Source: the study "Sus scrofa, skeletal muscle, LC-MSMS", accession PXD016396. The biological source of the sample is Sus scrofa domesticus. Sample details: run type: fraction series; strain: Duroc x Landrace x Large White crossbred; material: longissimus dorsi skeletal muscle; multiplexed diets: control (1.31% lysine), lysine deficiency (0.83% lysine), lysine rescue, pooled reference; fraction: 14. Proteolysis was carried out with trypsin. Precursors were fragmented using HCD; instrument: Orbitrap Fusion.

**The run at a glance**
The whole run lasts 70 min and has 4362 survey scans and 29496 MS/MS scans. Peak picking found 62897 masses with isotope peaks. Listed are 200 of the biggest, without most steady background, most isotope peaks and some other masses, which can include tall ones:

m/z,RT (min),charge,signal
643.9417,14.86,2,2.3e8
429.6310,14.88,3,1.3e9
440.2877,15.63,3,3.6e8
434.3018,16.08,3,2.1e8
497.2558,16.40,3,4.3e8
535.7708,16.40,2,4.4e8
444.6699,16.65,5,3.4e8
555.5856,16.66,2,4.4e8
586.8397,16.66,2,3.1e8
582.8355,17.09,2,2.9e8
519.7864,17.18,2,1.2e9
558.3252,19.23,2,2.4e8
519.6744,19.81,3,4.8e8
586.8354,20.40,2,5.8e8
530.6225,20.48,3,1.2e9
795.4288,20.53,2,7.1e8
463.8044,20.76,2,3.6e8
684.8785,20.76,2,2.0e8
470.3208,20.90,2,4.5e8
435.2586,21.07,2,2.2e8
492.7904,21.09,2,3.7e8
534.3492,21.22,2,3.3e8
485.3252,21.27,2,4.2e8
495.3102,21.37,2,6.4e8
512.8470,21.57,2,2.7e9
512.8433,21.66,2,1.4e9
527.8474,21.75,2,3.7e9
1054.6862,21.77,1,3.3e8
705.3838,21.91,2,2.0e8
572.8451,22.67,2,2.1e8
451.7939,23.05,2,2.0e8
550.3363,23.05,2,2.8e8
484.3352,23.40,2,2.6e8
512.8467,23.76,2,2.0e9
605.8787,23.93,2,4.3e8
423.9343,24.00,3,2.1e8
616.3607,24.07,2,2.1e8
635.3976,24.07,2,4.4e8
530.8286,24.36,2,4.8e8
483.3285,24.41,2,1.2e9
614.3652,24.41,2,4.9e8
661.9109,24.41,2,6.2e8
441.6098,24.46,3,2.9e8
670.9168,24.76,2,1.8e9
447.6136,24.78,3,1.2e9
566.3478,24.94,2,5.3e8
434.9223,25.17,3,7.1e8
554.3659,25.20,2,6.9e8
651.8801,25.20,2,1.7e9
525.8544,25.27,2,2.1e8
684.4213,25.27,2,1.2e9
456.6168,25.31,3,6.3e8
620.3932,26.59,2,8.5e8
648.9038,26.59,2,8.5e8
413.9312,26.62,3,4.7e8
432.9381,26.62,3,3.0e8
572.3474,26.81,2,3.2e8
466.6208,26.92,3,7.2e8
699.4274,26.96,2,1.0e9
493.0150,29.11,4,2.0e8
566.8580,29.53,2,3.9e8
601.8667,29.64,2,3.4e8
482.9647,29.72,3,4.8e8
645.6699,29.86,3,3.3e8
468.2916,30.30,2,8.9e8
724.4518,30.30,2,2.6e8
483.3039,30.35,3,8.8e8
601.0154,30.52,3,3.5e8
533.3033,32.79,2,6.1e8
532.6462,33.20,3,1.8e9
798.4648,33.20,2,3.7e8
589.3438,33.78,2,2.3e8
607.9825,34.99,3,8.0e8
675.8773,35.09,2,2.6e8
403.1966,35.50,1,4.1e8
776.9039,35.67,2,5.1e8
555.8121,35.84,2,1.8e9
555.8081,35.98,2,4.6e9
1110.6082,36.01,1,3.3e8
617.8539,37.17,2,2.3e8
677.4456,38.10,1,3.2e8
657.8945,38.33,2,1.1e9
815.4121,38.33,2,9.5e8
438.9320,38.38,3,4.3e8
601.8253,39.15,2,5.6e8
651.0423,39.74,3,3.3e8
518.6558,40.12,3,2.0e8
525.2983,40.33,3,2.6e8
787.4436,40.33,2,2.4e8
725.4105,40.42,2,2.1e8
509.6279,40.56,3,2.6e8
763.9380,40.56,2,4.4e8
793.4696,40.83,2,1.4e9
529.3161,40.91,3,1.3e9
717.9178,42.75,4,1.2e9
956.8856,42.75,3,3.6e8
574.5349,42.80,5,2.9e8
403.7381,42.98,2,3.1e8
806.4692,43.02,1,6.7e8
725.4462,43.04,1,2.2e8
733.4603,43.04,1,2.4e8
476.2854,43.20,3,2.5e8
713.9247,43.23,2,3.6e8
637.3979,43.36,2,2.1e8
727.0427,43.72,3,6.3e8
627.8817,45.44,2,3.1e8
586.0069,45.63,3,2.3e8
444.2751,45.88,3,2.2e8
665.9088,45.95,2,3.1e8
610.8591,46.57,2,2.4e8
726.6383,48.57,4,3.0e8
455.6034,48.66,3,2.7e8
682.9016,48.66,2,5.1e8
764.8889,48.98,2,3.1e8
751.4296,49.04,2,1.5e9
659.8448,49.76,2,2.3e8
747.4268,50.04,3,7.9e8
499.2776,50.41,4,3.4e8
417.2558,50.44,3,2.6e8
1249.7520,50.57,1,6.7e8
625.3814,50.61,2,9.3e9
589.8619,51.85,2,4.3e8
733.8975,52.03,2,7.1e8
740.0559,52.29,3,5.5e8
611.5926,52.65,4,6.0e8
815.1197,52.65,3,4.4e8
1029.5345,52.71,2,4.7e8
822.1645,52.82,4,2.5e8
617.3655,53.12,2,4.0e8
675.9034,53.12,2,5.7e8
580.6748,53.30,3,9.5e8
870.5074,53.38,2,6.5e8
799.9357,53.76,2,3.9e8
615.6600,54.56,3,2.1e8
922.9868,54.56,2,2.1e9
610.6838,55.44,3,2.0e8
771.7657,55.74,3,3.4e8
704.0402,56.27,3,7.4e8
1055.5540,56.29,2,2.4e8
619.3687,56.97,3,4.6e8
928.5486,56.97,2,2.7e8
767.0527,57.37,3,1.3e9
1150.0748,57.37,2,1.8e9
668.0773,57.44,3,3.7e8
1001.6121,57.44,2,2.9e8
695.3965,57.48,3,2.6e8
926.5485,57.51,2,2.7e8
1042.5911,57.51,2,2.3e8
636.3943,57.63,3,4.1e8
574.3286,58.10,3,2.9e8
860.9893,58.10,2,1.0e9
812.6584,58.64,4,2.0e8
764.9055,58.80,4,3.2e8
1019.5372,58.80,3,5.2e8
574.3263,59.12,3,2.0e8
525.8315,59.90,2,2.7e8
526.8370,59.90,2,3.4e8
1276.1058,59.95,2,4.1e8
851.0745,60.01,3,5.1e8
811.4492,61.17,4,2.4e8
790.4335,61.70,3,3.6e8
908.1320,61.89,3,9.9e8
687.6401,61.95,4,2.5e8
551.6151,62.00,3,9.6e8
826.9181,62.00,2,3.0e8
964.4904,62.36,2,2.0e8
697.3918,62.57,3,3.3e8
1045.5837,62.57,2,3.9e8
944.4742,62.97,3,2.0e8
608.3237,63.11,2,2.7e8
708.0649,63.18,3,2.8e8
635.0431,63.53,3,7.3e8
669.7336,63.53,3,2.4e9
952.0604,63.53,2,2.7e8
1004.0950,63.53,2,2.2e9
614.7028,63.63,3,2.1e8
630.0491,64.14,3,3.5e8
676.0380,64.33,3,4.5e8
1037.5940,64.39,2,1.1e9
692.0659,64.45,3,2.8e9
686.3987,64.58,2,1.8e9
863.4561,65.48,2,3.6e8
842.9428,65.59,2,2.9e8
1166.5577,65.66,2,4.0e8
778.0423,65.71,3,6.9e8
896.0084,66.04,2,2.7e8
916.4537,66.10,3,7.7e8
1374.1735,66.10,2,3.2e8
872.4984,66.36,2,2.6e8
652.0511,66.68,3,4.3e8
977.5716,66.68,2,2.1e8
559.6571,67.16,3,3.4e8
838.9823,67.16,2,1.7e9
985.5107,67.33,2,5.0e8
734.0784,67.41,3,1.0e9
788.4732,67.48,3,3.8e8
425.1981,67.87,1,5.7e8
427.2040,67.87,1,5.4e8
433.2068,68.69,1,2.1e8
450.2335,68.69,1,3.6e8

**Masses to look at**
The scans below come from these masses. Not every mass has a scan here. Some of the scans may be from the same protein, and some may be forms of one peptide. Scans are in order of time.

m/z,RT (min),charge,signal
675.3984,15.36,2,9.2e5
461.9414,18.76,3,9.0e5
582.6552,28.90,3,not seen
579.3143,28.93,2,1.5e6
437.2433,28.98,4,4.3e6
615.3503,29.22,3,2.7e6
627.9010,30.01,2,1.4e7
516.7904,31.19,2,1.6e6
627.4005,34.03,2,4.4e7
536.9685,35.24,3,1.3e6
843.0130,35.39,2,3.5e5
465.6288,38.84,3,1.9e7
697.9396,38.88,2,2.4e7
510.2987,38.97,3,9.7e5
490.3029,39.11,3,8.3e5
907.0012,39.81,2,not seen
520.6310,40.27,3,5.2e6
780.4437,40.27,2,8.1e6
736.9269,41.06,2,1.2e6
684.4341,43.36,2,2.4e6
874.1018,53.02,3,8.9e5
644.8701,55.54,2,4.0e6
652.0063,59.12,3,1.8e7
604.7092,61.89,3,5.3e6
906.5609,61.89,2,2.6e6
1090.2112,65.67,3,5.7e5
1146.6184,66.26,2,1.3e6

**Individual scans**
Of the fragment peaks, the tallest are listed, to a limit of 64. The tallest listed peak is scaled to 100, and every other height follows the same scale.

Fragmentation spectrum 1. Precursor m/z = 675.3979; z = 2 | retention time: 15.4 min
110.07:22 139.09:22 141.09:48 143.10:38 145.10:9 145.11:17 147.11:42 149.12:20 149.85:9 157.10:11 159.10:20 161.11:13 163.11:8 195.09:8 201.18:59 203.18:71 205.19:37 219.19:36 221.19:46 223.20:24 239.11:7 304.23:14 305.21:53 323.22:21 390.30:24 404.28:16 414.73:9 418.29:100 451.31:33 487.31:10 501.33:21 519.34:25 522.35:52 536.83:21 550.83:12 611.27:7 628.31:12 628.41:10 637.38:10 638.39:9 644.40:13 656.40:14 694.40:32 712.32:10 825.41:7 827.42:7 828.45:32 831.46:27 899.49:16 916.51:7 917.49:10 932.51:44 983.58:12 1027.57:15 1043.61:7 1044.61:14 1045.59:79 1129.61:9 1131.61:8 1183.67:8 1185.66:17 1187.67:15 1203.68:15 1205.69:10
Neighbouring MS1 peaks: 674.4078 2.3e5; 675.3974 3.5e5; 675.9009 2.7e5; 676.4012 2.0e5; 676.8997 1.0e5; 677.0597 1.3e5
Peptide candidates:
  (itraq8)-LHSADAK(itraq8) (0.35)
Annotation: {"imm. H": 110.07, "a1": 390.30, "b5^2+": 414.73, "b1": 418.29, "y1": 451.31, "y2": 522.35, "y3": 637.38, "b5": 828.45, "b6": 899.49, "y6": 932.51}

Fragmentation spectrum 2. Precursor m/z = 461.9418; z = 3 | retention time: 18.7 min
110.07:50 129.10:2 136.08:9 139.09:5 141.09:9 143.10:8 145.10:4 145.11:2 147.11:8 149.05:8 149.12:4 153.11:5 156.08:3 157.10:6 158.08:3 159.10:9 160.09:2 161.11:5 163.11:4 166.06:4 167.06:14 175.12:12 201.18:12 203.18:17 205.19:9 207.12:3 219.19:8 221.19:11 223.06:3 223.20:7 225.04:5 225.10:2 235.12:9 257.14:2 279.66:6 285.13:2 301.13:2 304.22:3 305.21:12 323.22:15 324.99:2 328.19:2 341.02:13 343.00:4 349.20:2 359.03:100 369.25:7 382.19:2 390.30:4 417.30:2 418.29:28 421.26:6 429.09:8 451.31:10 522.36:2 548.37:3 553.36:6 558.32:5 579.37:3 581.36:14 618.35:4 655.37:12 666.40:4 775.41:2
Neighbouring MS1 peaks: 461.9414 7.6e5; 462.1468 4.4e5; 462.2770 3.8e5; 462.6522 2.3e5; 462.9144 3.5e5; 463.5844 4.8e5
Peptide candidates:
  (itraq8)-IYHSGAK(itraq8) (0.90)
Annotation: {"imm. H": 110.07, "imm. Y": 136.08, "whole tag": 305.21, "a1": 390.30, "b1": 418.29, "y1": 451.31, "y2": 522.36, "a2": 553.36, "y3": 579.37, "b2": 581.36, "y4": 666.40}

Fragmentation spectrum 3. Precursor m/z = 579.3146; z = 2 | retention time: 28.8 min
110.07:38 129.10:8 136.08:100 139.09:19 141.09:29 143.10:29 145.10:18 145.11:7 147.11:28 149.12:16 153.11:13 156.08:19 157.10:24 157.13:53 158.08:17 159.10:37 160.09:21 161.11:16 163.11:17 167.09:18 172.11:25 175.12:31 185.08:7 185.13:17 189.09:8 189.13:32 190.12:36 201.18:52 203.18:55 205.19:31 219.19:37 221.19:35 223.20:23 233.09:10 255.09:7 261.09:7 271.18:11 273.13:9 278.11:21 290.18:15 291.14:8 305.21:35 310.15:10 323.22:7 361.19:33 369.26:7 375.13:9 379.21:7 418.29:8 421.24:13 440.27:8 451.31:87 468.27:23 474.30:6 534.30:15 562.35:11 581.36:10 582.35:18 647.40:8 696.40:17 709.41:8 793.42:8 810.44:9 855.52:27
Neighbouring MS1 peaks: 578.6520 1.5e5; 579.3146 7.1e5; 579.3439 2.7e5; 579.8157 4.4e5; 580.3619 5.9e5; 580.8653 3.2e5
Peptide candidates: no peptide assigned

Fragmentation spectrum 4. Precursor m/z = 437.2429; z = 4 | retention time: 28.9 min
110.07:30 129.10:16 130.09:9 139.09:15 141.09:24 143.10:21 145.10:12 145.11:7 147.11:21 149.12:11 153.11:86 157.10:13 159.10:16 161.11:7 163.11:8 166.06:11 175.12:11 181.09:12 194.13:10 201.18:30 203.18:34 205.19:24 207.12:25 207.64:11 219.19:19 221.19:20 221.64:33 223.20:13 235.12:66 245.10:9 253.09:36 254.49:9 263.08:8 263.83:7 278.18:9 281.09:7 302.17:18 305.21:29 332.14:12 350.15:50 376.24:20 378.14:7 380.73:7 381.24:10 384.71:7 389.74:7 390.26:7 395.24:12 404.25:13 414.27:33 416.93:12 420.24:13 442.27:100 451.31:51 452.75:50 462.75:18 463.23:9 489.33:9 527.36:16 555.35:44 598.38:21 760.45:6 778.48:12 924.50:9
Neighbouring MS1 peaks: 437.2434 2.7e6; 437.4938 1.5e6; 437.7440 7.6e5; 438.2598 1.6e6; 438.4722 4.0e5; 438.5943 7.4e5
Peptide candidates:
  (itraq8)-HLPHDPM(ox)FK(itraq8) (0.99)
Annotation: {"imm. H": 110.07, "b1^2+": 221.64, "b4^3+": 263.83, "b2^2+": 278.18, "b5^3+": 302.17, "PHD internal": 350.15, "b4^2+": 395.24, "a1": 414.27, "b1": 442.27, "y1": 451.31, "b5^2+": 452.75, "a2": 527.36, "b2": 555.35, "y2": 598.38}

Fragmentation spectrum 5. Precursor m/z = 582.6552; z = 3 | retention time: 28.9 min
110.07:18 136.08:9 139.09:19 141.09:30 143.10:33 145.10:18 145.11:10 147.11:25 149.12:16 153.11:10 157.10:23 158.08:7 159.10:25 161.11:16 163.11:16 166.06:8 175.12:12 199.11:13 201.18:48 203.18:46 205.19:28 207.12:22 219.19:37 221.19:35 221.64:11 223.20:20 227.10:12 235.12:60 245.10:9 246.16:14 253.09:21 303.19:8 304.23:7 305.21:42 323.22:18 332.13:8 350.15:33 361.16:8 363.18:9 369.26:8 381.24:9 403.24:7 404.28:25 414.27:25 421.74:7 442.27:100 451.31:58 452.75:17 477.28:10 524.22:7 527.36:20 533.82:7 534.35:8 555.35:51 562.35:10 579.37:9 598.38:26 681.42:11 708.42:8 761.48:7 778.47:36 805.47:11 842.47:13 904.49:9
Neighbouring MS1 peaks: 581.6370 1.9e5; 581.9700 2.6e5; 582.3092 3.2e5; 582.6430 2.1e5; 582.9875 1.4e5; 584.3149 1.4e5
Same neutral mass as scan 4, in a different charge state and at about the same time. Recurring here: scan 4's b1, b1^2+, b2, b5^2+, y1 and y2.
Peptide candidates:
  (itraq8)-HLPHDPM(ox)FK(itraq8) (0.99)
Annotation: {"imm. H": 110.07, "b1^2+": 221.64, "PHD internal": 350.15, "a1": 414.27, "y4^2+": 421.74, "b1": 442.27, "y1": 451.31, "b5^2+": 452.75, "a2": 527.36, "b2": 555.35, "y2": 598.38, "y3-CH4SO": 681.42, "y4-CH4SO": 778.47, "y4": 842.47, "b5": 904.49}

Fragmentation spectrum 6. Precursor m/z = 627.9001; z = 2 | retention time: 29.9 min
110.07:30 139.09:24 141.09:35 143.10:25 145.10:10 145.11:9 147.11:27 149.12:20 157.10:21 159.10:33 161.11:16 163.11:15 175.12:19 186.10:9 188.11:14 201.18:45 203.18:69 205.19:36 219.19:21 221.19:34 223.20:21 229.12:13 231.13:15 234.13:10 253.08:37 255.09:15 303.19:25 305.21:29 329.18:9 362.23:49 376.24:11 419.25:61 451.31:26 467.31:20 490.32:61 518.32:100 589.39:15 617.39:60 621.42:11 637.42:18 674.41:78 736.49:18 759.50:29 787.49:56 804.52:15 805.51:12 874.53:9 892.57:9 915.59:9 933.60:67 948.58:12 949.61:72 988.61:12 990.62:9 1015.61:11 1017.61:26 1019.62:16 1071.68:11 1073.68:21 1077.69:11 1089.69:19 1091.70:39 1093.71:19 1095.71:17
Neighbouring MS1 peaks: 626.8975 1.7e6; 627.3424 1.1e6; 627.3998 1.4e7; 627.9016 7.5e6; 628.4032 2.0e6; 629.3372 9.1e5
Peptide candidates:
  (itraq8)-GGVVVSK(itraq8) isolated at M+1 (0.95)
Annotation: {"b1": 362.23, "b2": 419.25, "y1": 451.31, "a3": 490.32, "b3": 518.32, "a4": 589.39, "b4": 617.39, "y3": 637.42, "y4": 736.49, "y6": 892.57}

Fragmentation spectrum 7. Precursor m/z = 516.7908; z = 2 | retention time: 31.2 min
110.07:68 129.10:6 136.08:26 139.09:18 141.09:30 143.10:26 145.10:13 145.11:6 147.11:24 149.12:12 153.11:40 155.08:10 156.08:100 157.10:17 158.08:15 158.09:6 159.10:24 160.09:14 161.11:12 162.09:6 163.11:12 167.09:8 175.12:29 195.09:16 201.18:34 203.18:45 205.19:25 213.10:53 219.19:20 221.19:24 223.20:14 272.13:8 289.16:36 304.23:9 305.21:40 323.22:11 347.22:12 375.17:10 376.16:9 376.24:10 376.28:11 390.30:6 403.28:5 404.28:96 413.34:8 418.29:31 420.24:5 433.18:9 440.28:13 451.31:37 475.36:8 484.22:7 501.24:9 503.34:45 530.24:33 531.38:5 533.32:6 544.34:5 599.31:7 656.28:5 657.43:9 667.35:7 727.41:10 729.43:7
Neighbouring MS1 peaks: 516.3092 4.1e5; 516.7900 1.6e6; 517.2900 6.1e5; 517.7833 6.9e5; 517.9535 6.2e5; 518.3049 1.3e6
Peptide candidates:
  (itraq8)-VVPGYGH (0.99)
Annotation: {"imm. H": 110.07, "imm. Y": 136.08, "y1": 156.08, "y2-H2O": 195.09, "y2": 213.10, "PGYG internal": 375.17, "y3": 376.16, "a1": 376.28, "y4": 433.18, "a2": 475.36, "b2": 503.34, "y5": 530.24, "b4": 657.43}

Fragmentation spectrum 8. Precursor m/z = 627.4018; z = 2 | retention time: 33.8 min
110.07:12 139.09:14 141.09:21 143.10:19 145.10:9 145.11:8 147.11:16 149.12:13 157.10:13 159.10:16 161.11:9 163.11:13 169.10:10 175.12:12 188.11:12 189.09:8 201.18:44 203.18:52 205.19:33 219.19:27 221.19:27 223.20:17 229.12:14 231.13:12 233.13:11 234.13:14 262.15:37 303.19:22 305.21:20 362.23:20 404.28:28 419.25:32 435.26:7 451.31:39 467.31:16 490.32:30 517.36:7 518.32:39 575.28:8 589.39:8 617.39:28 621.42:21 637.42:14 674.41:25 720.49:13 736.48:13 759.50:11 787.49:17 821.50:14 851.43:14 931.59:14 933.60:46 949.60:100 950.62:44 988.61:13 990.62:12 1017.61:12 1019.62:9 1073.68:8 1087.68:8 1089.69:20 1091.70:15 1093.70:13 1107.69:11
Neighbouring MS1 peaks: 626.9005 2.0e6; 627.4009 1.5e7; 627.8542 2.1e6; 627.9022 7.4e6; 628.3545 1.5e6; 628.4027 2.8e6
Peptide candidates:
  (itraq8)-GGVVVSK(itraq8) (0.40)
Annotation: {"whole tag": 305.21, "b1": 362.23, "b2": 419.25, "y1": 451.31, "a3": 490.32, "b3": 518.32, "a4": 589.39, "b4": 617.39, "y3": 637.42, "y4": 736.48}

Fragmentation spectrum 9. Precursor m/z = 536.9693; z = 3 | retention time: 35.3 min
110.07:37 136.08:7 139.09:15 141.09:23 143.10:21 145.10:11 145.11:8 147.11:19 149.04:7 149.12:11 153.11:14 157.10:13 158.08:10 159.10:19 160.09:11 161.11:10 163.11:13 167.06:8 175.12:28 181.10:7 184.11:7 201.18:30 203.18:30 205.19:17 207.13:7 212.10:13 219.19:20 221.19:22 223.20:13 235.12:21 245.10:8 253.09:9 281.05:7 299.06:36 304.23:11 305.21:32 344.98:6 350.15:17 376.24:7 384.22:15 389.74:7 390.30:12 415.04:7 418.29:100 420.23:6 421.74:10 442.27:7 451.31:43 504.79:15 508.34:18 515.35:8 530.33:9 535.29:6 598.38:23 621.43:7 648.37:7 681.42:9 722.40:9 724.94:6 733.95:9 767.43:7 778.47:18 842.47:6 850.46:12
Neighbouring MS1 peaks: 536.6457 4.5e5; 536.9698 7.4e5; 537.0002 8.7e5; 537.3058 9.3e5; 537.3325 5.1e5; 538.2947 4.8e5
Relative to scan 4, this peptide measures about 137.06 Da lighter. Recurring here: scan 4's y1 and y2. Moved by the same mass, divided by the ion's charge: that scan's b2 to 418.29 (b1 here), b5^2+ to 384.22 (b4^2+ here).
Peptide candidates:
  (itraq8)-LPHDPM(ox)FK(itraq8) (0.80)
  (itraq8)-LPHDP(ox)MFK(itraq8) (0.20)
Annotation for the leading candidate: {"imm. H": 110.07, "PHD internal": 350.15, "b4^2+": 384.22, "y4-CH4SO^2+": 389.74, "a1": 390.30, "b1": 418.29, "y4^2+": 421.74, "y1": 451.31, "b2": 515.35, "y2": 598.38, "y3-CH4SO": 681.42, "b4": 767.43, "y4-CH4SO": 778.47, "y4": 842.47}

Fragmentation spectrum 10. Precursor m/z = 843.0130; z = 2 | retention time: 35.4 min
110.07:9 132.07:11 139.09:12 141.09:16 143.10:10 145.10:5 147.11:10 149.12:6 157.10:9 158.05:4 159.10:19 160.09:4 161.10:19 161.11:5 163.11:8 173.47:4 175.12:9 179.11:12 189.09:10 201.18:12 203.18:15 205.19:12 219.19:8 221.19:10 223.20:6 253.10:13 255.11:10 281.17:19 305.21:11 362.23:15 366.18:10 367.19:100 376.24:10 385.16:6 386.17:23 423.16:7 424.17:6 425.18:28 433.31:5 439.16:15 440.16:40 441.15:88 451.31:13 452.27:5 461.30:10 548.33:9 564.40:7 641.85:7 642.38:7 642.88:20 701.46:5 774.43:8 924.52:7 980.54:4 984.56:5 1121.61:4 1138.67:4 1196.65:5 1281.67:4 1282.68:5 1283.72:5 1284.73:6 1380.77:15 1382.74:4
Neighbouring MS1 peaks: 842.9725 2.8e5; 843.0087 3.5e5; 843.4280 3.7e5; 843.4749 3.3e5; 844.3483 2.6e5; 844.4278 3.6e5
Peptide candidates:
  (itraq8)-GVSPEPIHLK(itraq8) (0.90)
Annotation: {"imm. H": 110.07, "whole tag": 305.21, "b1": 362.23, "a2": 433.31, "y1": 451.31, "b2": 461.30, "b3": 548.33, "y2": 564.40, "y3": 701.46, "b5": 774.43, "b7": 984.56, "b8": 1121.61}

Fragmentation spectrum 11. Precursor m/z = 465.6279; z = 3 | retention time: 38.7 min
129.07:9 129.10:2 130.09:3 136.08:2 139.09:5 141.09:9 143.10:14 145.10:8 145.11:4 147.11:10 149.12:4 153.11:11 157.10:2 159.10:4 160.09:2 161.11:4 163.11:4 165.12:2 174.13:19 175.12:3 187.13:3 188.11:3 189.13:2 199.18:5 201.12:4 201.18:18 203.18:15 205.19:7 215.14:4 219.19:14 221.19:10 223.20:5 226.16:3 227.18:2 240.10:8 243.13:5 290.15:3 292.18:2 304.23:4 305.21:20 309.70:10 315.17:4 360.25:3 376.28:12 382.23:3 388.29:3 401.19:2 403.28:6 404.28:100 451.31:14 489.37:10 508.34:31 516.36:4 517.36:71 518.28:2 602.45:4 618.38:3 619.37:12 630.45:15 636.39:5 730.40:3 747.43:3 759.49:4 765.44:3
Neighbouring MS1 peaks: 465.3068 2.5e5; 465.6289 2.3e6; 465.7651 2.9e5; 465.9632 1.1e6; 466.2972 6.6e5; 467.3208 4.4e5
Peptide candidates:
  (itraq8)-VLLEQGK(itraq8) (0.99)
Annotation: {"LE-CO internal": 215.14, "y1^2+": 226.16, "LE internal": 243.13, "whole tag": 305.21, "a1": 376.28, "b1": 404.28, "y1": 451.31, "a2": 489.37, "y2": 508.34, "b2": 517.36, "a3": 602.45, "y3-H2O": 618.38, "y3-NH3": 619.37, "b3": 630.45, "y3": 636.39, "y4-H2O": 747.43, "b4": 759.49, "y4": 765.44}

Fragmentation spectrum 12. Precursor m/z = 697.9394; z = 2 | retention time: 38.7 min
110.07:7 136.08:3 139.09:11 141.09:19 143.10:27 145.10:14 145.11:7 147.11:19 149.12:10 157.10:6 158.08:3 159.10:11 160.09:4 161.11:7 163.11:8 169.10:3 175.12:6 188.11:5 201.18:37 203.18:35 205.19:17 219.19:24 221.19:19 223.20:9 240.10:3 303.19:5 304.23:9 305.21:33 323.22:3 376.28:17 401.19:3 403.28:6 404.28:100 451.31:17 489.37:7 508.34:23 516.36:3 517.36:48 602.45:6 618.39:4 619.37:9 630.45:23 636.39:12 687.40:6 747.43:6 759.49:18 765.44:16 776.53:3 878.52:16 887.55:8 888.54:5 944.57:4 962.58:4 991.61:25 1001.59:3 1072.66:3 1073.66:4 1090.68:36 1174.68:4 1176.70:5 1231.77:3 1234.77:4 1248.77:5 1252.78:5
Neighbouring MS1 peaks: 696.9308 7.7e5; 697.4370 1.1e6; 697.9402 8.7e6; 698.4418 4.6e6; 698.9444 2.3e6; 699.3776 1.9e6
The same neutral mass as scan 11, at another charge and at about the same time. Recurring here: that scan's b1, b2, b3, b4, y1, y2, y3 and y4.
Peptide candidates:
  (itraq8)-VLLEQGK(itraq8) (0.99)
Annotation: {"a1": 376.28, "b1": 404.28, "y1": 451.31, "a2": 489.37, "y2": 508.34, "b2": 517.36, "a3": 602.45, "y3-H2O": 618.39, "y3-NH3": 619.37, "b3": 630.45, "y3": 636.39, "y4-H2O": 747.43, "b4": 759.49, "y4": 765.44, "y5": 878.52, "b5": 887.55, "b6": 944.57, "y6": 991.61}

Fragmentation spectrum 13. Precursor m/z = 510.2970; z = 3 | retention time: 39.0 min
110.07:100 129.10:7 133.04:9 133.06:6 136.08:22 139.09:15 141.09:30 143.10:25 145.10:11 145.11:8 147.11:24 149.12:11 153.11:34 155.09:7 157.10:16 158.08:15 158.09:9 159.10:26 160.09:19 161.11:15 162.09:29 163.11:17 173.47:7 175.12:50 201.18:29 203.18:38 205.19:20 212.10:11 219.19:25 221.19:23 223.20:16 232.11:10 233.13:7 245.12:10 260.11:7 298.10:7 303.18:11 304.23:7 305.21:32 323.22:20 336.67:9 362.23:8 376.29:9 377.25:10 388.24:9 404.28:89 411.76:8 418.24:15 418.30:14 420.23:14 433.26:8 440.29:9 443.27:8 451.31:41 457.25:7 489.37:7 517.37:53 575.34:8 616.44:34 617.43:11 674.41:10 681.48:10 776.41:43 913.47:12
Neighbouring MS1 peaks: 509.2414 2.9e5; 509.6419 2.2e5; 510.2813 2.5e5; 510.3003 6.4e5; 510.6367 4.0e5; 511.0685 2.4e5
Peptide candidates:
  (itraq8)-VLVHC(cam)VVGVSR (0.55)
Annotation: {"imm. H": 110.07, "imm. C(cam)": 133.04, "y1-NH3": 158.09, "y1": 175.12, "y2-NH3": 245.12, "a1": 376.29, "b4^2+": 377.25, "b1": 404.28, "y4": 418.24, "a2": 489.37, "b2": 517.37, "b3": 616.44, "y7": 776.41, "y8": 913.47}

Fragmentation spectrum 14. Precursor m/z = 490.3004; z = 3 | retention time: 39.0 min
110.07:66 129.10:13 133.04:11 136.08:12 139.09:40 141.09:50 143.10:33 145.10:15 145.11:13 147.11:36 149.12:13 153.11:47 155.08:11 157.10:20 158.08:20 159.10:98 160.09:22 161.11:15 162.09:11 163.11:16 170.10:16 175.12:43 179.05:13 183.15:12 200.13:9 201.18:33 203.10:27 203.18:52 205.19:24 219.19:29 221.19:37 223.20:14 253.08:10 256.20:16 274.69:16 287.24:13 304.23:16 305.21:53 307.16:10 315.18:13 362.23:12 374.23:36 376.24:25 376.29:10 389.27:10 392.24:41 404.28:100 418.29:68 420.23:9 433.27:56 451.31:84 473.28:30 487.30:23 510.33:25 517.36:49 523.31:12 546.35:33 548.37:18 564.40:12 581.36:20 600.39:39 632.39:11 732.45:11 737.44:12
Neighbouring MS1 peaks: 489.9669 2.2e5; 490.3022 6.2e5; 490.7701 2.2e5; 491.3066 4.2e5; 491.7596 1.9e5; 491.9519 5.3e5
Peptide candidates:
  (itraq8)-LVSQHLQALR (0.99)
Annotation: {"imm. H": 110.07, "y1": 175.12, "b1": 418.29, "y4": 487.30, "b2": 517.36, "y5": 600.39, "b4": 732.45, "y6": 737.44}

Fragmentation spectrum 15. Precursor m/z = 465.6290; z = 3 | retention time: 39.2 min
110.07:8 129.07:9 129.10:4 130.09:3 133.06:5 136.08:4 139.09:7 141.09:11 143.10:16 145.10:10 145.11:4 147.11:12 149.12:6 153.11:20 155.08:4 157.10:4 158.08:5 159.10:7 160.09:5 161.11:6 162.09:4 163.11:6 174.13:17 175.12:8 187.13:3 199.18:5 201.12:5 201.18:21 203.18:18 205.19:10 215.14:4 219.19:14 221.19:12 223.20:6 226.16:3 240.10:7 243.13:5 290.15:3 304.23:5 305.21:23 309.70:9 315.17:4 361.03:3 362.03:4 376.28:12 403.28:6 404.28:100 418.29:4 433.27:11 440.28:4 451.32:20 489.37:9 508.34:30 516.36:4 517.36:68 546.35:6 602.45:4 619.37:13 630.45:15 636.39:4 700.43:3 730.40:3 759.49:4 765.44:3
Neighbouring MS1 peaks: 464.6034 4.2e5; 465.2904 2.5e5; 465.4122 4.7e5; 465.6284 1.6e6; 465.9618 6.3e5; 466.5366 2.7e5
Same neutral mass as scan 12, in a different charge state and at about the same time. The peaks in common include scan 12's b1, b2, b3, b4, y1, y2, y3 and y4.
Peptide candidates:
  (itraq8)-VLLEQGK(itraq8) (0.99)
Annotation: {"y1^2+": 226.16, "a1": 376.28, "b1": 404.28, "y1": 451.32, "a2": 489.37, "y2": 508.34, "b2": 517.36, "a3": 602.45, "y3-NH3": 619.37, "b3": 630.45, "y3": 636.39, "b4": 759.49, "y4": 765.44}

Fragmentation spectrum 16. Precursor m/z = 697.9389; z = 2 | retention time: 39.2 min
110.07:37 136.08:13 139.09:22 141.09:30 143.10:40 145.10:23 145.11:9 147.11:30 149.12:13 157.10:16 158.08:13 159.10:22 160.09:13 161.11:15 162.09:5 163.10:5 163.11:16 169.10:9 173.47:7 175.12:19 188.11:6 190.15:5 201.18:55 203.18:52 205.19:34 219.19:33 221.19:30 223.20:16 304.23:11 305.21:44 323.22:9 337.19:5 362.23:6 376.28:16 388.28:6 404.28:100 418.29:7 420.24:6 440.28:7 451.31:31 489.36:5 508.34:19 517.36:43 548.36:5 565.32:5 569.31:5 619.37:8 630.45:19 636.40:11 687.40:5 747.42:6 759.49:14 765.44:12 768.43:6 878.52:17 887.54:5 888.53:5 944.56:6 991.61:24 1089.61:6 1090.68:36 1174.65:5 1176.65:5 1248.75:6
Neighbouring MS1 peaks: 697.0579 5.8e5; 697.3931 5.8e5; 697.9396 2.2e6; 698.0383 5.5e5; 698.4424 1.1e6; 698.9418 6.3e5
The same precursor as scan 12 and at about the same time. The peaks in common include scan 12's b5, b6, y1, y2, y3, y4, y5 and y6.
Peptide candidates:
  (itraq8)-VLLEQGK(itraq8) (0.99)
Annotation: {"a1": 376.28, "b1": 404.28, "y1": 451.31, "a2": 489.36, "y2": 508.34, "b2": 517.36, "y3-NH3": 619.37, "b3": 630.45, "y3": 636.40, "y4-H2O": 747.42, "b4": 759.49, "y4": 765.44, "y5": 878.52, "b5": 887.54, "b6": 944.56, "y6": 991.61}

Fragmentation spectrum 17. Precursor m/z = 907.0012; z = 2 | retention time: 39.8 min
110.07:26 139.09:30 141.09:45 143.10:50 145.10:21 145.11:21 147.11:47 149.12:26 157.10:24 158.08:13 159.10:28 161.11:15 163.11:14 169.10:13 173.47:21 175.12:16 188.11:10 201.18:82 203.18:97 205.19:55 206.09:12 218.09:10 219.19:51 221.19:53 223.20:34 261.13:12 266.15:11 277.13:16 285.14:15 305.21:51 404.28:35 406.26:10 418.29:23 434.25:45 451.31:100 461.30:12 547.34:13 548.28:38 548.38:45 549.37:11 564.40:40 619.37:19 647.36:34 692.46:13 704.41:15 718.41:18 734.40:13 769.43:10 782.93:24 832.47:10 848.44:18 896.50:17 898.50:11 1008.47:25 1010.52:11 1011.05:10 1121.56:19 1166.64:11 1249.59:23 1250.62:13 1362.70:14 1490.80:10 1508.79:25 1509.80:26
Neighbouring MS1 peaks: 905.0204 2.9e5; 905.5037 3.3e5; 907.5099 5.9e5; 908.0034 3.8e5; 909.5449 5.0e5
Peptide candidates:
  (itraq8)-ENVSNC(cam)IQLK(itraq8) (0.99)
Annotation: {"a1": 406.26, "b1": 434.25, "y1": 451.31, "y2": 564.40, "a3": 619.37, "b3": 647.36, "y3": 692.46, "b4": 734.40, "b5": 848.44, "prec-NH3^2+": 898.50, "b6": 1008.47, "b7": 1121.56, "y7": 1166.64, "b8": 1249.59, "b9": 1362.70}

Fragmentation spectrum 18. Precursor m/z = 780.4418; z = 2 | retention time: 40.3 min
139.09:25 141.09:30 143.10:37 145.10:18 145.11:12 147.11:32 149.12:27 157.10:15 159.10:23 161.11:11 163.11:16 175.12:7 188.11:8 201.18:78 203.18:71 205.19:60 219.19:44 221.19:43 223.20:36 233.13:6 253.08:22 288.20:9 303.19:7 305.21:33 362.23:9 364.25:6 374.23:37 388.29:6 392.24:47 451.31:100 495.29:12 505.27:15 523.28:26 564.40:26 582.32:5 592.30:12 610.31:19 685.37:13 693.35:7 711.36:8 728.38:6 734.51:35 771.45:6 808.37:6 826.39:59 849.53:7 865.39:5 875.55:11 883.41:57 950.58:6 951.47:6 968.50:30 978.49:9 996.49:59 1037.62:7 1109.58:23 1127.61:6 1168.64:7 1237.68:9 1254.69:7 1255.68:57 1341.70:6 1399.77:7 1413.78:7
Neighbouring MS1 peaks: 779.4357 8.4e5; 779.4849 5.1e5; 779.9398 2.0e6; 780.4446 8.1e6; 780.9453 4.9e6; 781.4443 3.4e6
Peptide candidates:
  (itraq8)-SMSTDGLIK(itraq8) (0.99)
Annotation: {"a1": 364.25, "b1": 392.24, "y1": 451.31, "a2": 495.29, "b2-H2O": 505.27, "b2": 523.28, "y2": 564.40, "a3": 582.32, "b3-H2O": 592.30, "b3": 610.31, "b4-H2O": 693.35, "b4": 711.36, "y4": 734.51, "prec-H2O^2+": 771.45, "b5-H2O": 808.37, "b5": 826.39, "y5": 849.53, "b6-H2O": 865.39, "b6": 883.41, "y6": 950.58, "a7": 968.50, "b7-H2O": 978.49, "b7": 996.49, "y7": 1037.62, "b8": 1109.58, "y8": 1168.64}

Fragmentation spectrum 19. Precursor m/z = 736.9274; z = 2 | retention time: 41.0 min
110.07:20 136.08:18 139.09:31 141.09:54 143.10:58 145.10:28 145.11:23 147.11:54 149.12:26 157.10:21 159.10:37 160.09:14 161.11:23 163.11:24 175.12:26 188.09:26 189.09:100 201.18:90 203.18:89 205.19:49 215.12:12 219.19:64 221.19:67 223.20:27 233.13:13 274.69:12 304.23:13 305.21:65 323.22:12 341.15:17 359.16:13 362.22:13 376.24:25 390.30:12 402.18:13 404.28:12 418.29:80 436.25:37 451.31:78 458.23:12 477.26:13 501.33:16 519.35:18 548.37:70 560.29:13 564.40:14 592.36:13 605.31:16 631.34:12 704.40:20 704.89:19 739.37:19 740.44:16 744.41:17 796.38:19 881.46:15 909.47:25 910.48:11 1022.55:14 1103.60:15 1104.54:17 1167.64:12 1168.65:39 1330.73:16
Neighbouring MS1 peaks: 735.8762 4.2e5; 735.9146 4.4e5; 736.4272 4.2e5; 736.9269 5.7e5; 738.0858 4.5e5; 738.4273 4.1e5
Against scan 18, the neutral mass is about 87.03 Da lighter. The peaks in common include that scan's y1 and y2. Moved by the same mass: scan 18's b2 to 436.25 (b1 here), b5 to 739.37 (b4 here), b6 to 796.38 (b5 here), b7 to 909.47 (b6 here), b8 to 1022.55 (b7 here).
Peptide candidates:
  (itraq8)-MSTDGLIK(itraq8) (0.75)
Annotation: {"b1": 436.25, "y1": 451.31, "y2": 564.40, "b4": 739.37, "b5": 796.38, "a6": 881.46, "b6": 909.47, "b7": 1022.55}

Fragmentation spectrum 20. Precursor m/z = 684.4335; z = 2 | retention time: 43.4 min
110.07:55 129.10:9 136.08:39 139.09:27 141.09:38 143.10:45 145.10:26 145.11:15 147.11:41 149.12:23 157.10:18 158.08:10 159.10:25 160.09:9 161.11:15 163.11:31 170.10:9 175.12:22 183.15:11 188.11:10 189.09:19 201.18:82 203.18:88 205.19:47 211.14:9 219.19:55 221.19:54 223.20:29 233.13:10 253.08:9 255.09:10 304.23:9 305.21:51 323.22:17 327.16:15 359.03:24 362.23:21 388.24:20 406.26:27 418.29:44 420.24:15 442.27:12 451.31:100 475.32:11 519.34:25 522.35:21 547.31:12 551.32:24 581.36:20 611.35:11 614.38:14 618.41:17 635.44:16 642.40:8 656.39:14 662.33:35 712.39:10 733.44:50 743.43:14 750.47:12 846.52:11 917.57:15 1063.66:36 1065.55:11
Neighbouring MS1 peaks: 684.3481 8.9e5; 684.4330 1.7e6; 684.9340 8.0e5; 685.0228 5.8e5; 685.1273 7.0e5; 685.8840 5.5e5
Peptide candidates:
  (itraq8)-TLVDIAK(itraq8) (0.85)
  (itraq8)-IVTDLAK(itraq8) (0.05)
Annotation for the leading candidate: {"b1": 406.26, "y1": 451.31, "b2": 519.34, "y2": 522.35, "b3": 618.41, "y3": 635.44, "b4": 733.44, "y4": 750.47, "b5": 846.52, "b6": 917.57}

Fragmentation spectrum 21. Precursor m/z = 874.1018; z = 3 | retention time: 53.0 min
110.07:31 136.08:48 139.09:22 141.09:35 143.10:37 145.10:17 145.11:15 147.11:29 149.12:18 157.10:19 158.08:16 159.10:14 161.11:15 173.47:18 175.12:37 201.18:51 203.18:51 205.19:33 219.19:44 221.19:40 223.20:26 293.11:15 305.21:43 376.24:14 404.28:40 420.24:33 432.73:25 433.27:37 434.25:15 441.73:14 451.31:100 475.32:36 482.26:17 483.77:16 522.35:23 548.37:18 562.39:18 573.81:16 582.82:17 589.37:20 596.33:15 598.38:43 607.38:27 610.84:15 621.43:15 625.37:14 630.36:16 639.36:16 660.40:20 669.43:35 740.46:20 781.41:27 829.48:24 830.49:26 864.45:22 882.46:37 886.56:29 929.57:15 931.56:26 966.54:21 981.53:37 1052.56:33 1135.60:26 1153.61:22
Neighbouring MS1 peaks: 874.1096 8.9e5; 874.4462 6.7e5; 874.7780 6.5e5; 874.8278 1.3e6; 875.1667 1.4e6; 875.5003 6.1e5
Peptide candidates:
  (itraq8)-QYGQTVATYESC(cam)STAAFK(itraq8) (0.99)
Annotation: {"imm. Y": 136.08, "b1": 433.27, "y1": 451.31, "b2": 596.33, "y2": 598.38, "y3": 669.43, "y4": 740.46, "b4": 781.41, "b5-H2O": 864.45, "b5": 882.46, "b6": 981.53, "b7": 1052.56, "b8-H2O": 1135.60, "b8": 1153.61}

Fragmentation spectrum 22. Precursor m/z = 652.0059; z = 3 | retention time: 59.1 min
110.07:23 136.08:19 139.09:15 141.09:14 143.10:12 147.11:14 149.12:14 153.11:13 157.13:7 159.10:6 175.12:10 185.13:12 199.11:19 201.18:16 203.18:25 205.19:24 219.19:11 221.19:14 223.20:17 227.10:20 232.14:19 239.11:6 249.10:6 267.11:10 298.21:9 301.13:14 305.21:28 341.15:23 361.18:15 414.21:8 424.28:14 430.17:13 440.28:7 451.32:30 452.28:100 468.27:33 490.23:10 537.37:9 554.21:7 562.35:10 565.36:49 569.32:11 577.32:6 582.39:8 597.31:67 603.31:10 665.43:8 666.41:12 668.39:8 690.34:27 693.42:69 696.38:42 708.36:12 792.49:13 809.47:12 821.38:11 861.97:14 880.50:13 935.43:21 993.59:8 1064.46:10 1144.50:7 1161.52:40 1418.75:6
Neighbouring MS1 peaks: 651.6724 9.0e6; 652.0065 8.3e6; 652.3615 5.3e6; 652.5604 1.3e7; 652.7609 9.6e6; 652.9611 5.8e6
Peptide candidates: no reliable match
Some peaks fit a peptide that may have been co-isolated: (itraq8)-YEVLALLYHEPPEDDK(itraq8)ASQK(itraq8) (5+), giving y1 451.32, b2 597.31, y3 666.41, b3 696.38, b4 809.47, b5 880.50, b6 993.59

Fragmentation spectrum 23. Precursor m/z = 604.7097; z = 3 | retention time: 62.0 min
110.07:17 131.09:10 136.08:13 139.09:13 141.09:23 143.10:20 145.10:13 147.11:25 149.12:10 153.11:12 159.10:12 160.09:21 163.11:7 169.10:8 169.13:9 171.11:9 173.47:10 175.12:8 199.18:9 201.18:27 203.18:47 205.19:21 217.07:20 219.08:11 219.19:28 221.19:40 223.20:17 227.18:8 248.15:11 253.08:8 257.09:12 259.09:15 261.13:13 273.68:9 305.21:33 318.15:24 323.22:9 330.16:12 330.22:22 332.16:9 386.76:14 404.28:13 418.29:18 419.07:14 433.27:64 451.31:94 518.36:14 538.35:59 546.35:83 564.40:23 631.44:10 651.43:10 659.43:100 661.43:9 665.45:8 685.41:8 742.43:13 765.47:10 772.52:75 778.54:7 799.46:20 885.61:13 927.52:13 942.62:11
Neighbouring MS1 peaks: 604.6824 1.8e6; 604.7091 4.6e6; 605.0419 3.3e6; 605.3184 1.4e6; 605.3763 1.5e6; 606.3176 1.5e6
Peptide candidates:
  (itraq8)-QLLLLGAGGFSK(itraq8) (0.99)
Annotation: {"LG internal": 171.11, "LL-CO internal": 199.18, "LL internal": 227.18, "b1": 433.27, "y1": 451.31, "a2": 518.36, "y2": 538.35, "b2": 546.35, "a3": 631.44, "b3": 659.43, "y3": 685.41, "y4": 742.43, "b4": 772.52, "y5": 799.46, "b5": 885.61, "y7": 927.52, "b6": 942.62}

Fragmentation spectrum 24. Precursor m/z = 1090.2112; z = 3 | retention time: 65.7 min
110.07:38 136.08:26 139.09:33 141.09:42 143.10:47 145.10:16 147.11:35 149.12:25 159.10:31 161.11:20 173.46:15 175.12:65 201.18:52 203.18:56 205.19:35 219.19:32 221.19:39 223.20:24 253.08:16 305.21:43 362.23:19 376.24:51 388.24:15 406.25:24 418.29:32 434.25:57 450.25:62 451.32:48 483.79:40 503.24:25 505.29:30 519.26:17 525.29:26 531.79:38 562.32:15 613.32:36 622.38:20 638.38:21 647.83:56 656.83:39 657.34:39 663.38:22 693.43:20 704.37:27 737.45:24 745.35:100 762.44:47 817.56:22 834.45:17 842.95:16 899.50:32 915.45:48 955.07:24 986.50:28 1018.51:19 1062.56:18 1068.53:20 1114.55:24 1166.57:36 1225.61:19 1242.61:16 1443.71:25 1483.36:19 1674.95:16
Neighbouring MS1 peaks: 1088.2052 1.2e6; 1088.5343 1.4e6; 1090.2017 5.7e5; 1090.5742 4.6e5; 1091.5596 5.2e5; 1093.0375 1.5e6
Peptide candidates:
  (itraq8)-AWTVHYYSLLQSC(cam)LQQAGLPETQDR (0.99)
Annotation: {"imm. H": 110.07, "imm. Y": 136.08, "y1": 175.12, "b1": 376.24, "b5^2+": 450.25, "y4": 519.26, "b6^2+": 531.79, "b2": 562.32, "b7^2+": 613.32, "b8-H2O^2+": 647.83, "b8^2+": 656.83, "b8^2+ 13C": 657.34, "b3": 663.38, "b9-H2O^2+": 704.37, "y6": 745.35, "b4": 762.44, "b5": 899.50, "y8": 915.45, "y9": 986.50, "b6": 1062.56, "y10": 1114.55, "b7": 1225.61, "y11": 1242.61}

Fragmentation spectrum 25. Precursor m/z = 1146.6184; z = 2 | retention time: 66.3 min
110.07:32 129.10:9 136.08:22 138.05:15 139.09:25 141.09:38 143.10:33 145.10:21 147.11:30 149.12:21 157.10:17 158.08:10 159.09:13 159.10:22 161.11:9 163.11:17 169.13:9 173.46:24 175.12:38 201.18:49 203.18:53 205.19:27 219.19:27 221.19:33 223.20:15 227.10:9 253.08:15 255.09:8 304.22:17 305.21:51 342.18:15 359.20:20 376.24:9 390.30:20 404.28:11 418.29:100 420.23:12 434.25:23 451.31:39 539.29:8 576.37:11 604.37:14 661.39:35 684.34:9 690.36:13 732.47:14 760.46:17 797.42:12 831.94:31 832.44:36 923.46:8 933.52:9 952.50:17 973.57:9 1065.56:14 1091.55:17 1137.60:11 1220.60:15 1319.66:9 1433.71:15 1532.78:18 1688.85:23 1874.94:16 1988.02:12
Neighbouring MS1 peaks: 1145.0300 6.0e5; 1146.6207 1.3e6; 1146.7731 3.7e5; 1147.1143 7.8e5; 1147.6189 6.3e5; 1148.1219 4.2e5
Peptide candidates:
  (itraq8)-LWGVVNVEQSSVSLMPSR (0.99)
Annotation: {"imm. W": 159.09, "y1": 175.12, "y3-NH3": 342.18, "y3": 359.20, "a1": 390.30, "b1": 418.29, "a2": 576.37, "b2": 604.37, "b3": 661.39, "y6": 690.36, "a4": 732.47, "b4": 760.46, "b6": 973.57, "y10": 1091.55, "prec-H2O^2+": 1137.60, "y11": 1220.60, "y12": 1319.66, "y13": 1433.71, "y14": 1532.78, "y16": 1688.85, "y17": 1874.94}

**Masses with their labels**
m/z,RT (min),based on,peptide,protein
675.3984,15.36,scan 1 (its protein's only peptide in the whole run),(itraq8)-LHSADAK(itraq8) (only a guess),"mitogen-activated protein kinase (Q4PS87), if the peptide is right (rests on one peptide)"
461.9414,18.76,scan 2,(itraq8)-IYHSGAK(itraq8),CCT7
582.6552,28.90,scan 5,(itraq8)-HLPHDPM(ox)FK(itraq8),CS
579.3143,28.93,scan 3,not assigned,-
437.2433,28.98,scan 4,(itraq8)-HLPHDPM(ox)FK(itraq8),CS
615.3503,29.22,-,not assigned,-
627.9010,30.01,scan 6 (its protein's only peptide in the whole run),(itraq8)-GGVVVSK(itraq8) isolated at M+1,Filensin (A0A8D1YXJ2) (rests on one peptide)
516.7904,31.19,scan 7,(itraq8)-VVPGYGH,CS
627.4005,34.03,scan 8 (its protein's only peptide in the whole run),(itraq8)-GGVVVSK(itraq8) (only a guess),"Filensin (A0A8D1YXJ2), if the peptide is right (rests on one peptide)"
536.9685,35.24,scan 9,(itraq8)-LPHDPM(ox)FK(itraq8) (site uncertain),CS
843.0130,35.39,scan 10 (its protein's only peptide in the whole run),(itraq8)-GVSPEPIHLK(itraq8),DNM1L (rests on one peptide)
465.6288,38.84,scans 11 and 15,(itraq8)-VLLEQGK(itraq8),CS
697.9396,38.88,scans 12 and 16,(itraq8)-VLLEQGK(itraq8),CS
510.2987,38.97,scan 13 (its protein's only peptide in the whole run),(itraq8)-VLVHC(cam)VVGVSR (uncertain),"DUSP13A, if the peptide is right (rests on one peptide)"
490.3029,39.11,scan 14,(itraq8)-LVSQHLQALR,CARNS1
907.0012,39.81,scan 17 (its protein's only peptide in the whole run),(itraq8)-ENVSNC(cam)IQLK(itraq8),Malignant T-cell-amplified sequence (A0A8D0PD46) (rests on one peptide)
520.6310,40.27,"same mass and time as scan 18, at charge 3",(itraq8)-SMSTDGLIK(itraq8),CS
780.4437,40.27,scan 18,(itraq8)-SMSTDGLIK(itraq8),CS
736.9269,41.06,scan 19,(itraq8)-MSTDGLIK(itraq8) (uncertain),"CS, if the peptide is right"
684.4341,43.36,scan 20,(itraq8)-TLVDIAK(itraq8),CCT7
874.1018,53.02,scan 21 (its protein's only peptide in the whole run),(itraq8)-QYGQTVATYESC(cam)STAAFK(itraq8),"Carnitine O-palmitoyltransferase 2, mitochondrial (A0A8D1I9E8) (rests on one peptide)"
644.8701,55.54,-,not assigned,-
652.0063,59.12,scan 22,not assigned,-
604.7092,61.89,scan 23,(itraq8)-QLLLLGAGGFSK(itraq8),CARNS1
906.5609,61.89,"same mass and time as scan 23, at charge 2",(itraq8)-QLLLLGAGGFSK(itraq8),CARNS1
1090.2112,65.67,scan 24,(itraq8)-AWTVHYYSLLQSC(cam)LQQAGLPETQDR,CARNS1
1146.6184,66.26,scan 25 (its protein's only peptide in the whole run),(itraq8)-LWGVVNVEQSSVSLMPSR,ITGB1BP2 (rests on one peptide)

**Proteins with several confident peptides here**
- Scans 2 and 20: 2 peptides of T-complex protein 1 subunit eta (CCT7, A0A8D1JBV0). These scans cover residues 83-89 and 286-292 of its 548 residues.
- Scans 4, 5, 7, 9, 11, 12, 15, 16 and 18: 5 peptides of Citrate synthase, mitochondrial (CS, P00889). These scans cover residues 341-347, 367-375, 387-393 and 451-459 of its 464 residues. Scan 19 may belong here too.
- Scans 14, 23 and 24: 3 peptides of Carnosine synthase 1 (CARNS1, F1RUY9). These scans cover residues 62-86, 519-530 and 866-875 of its 951 residues.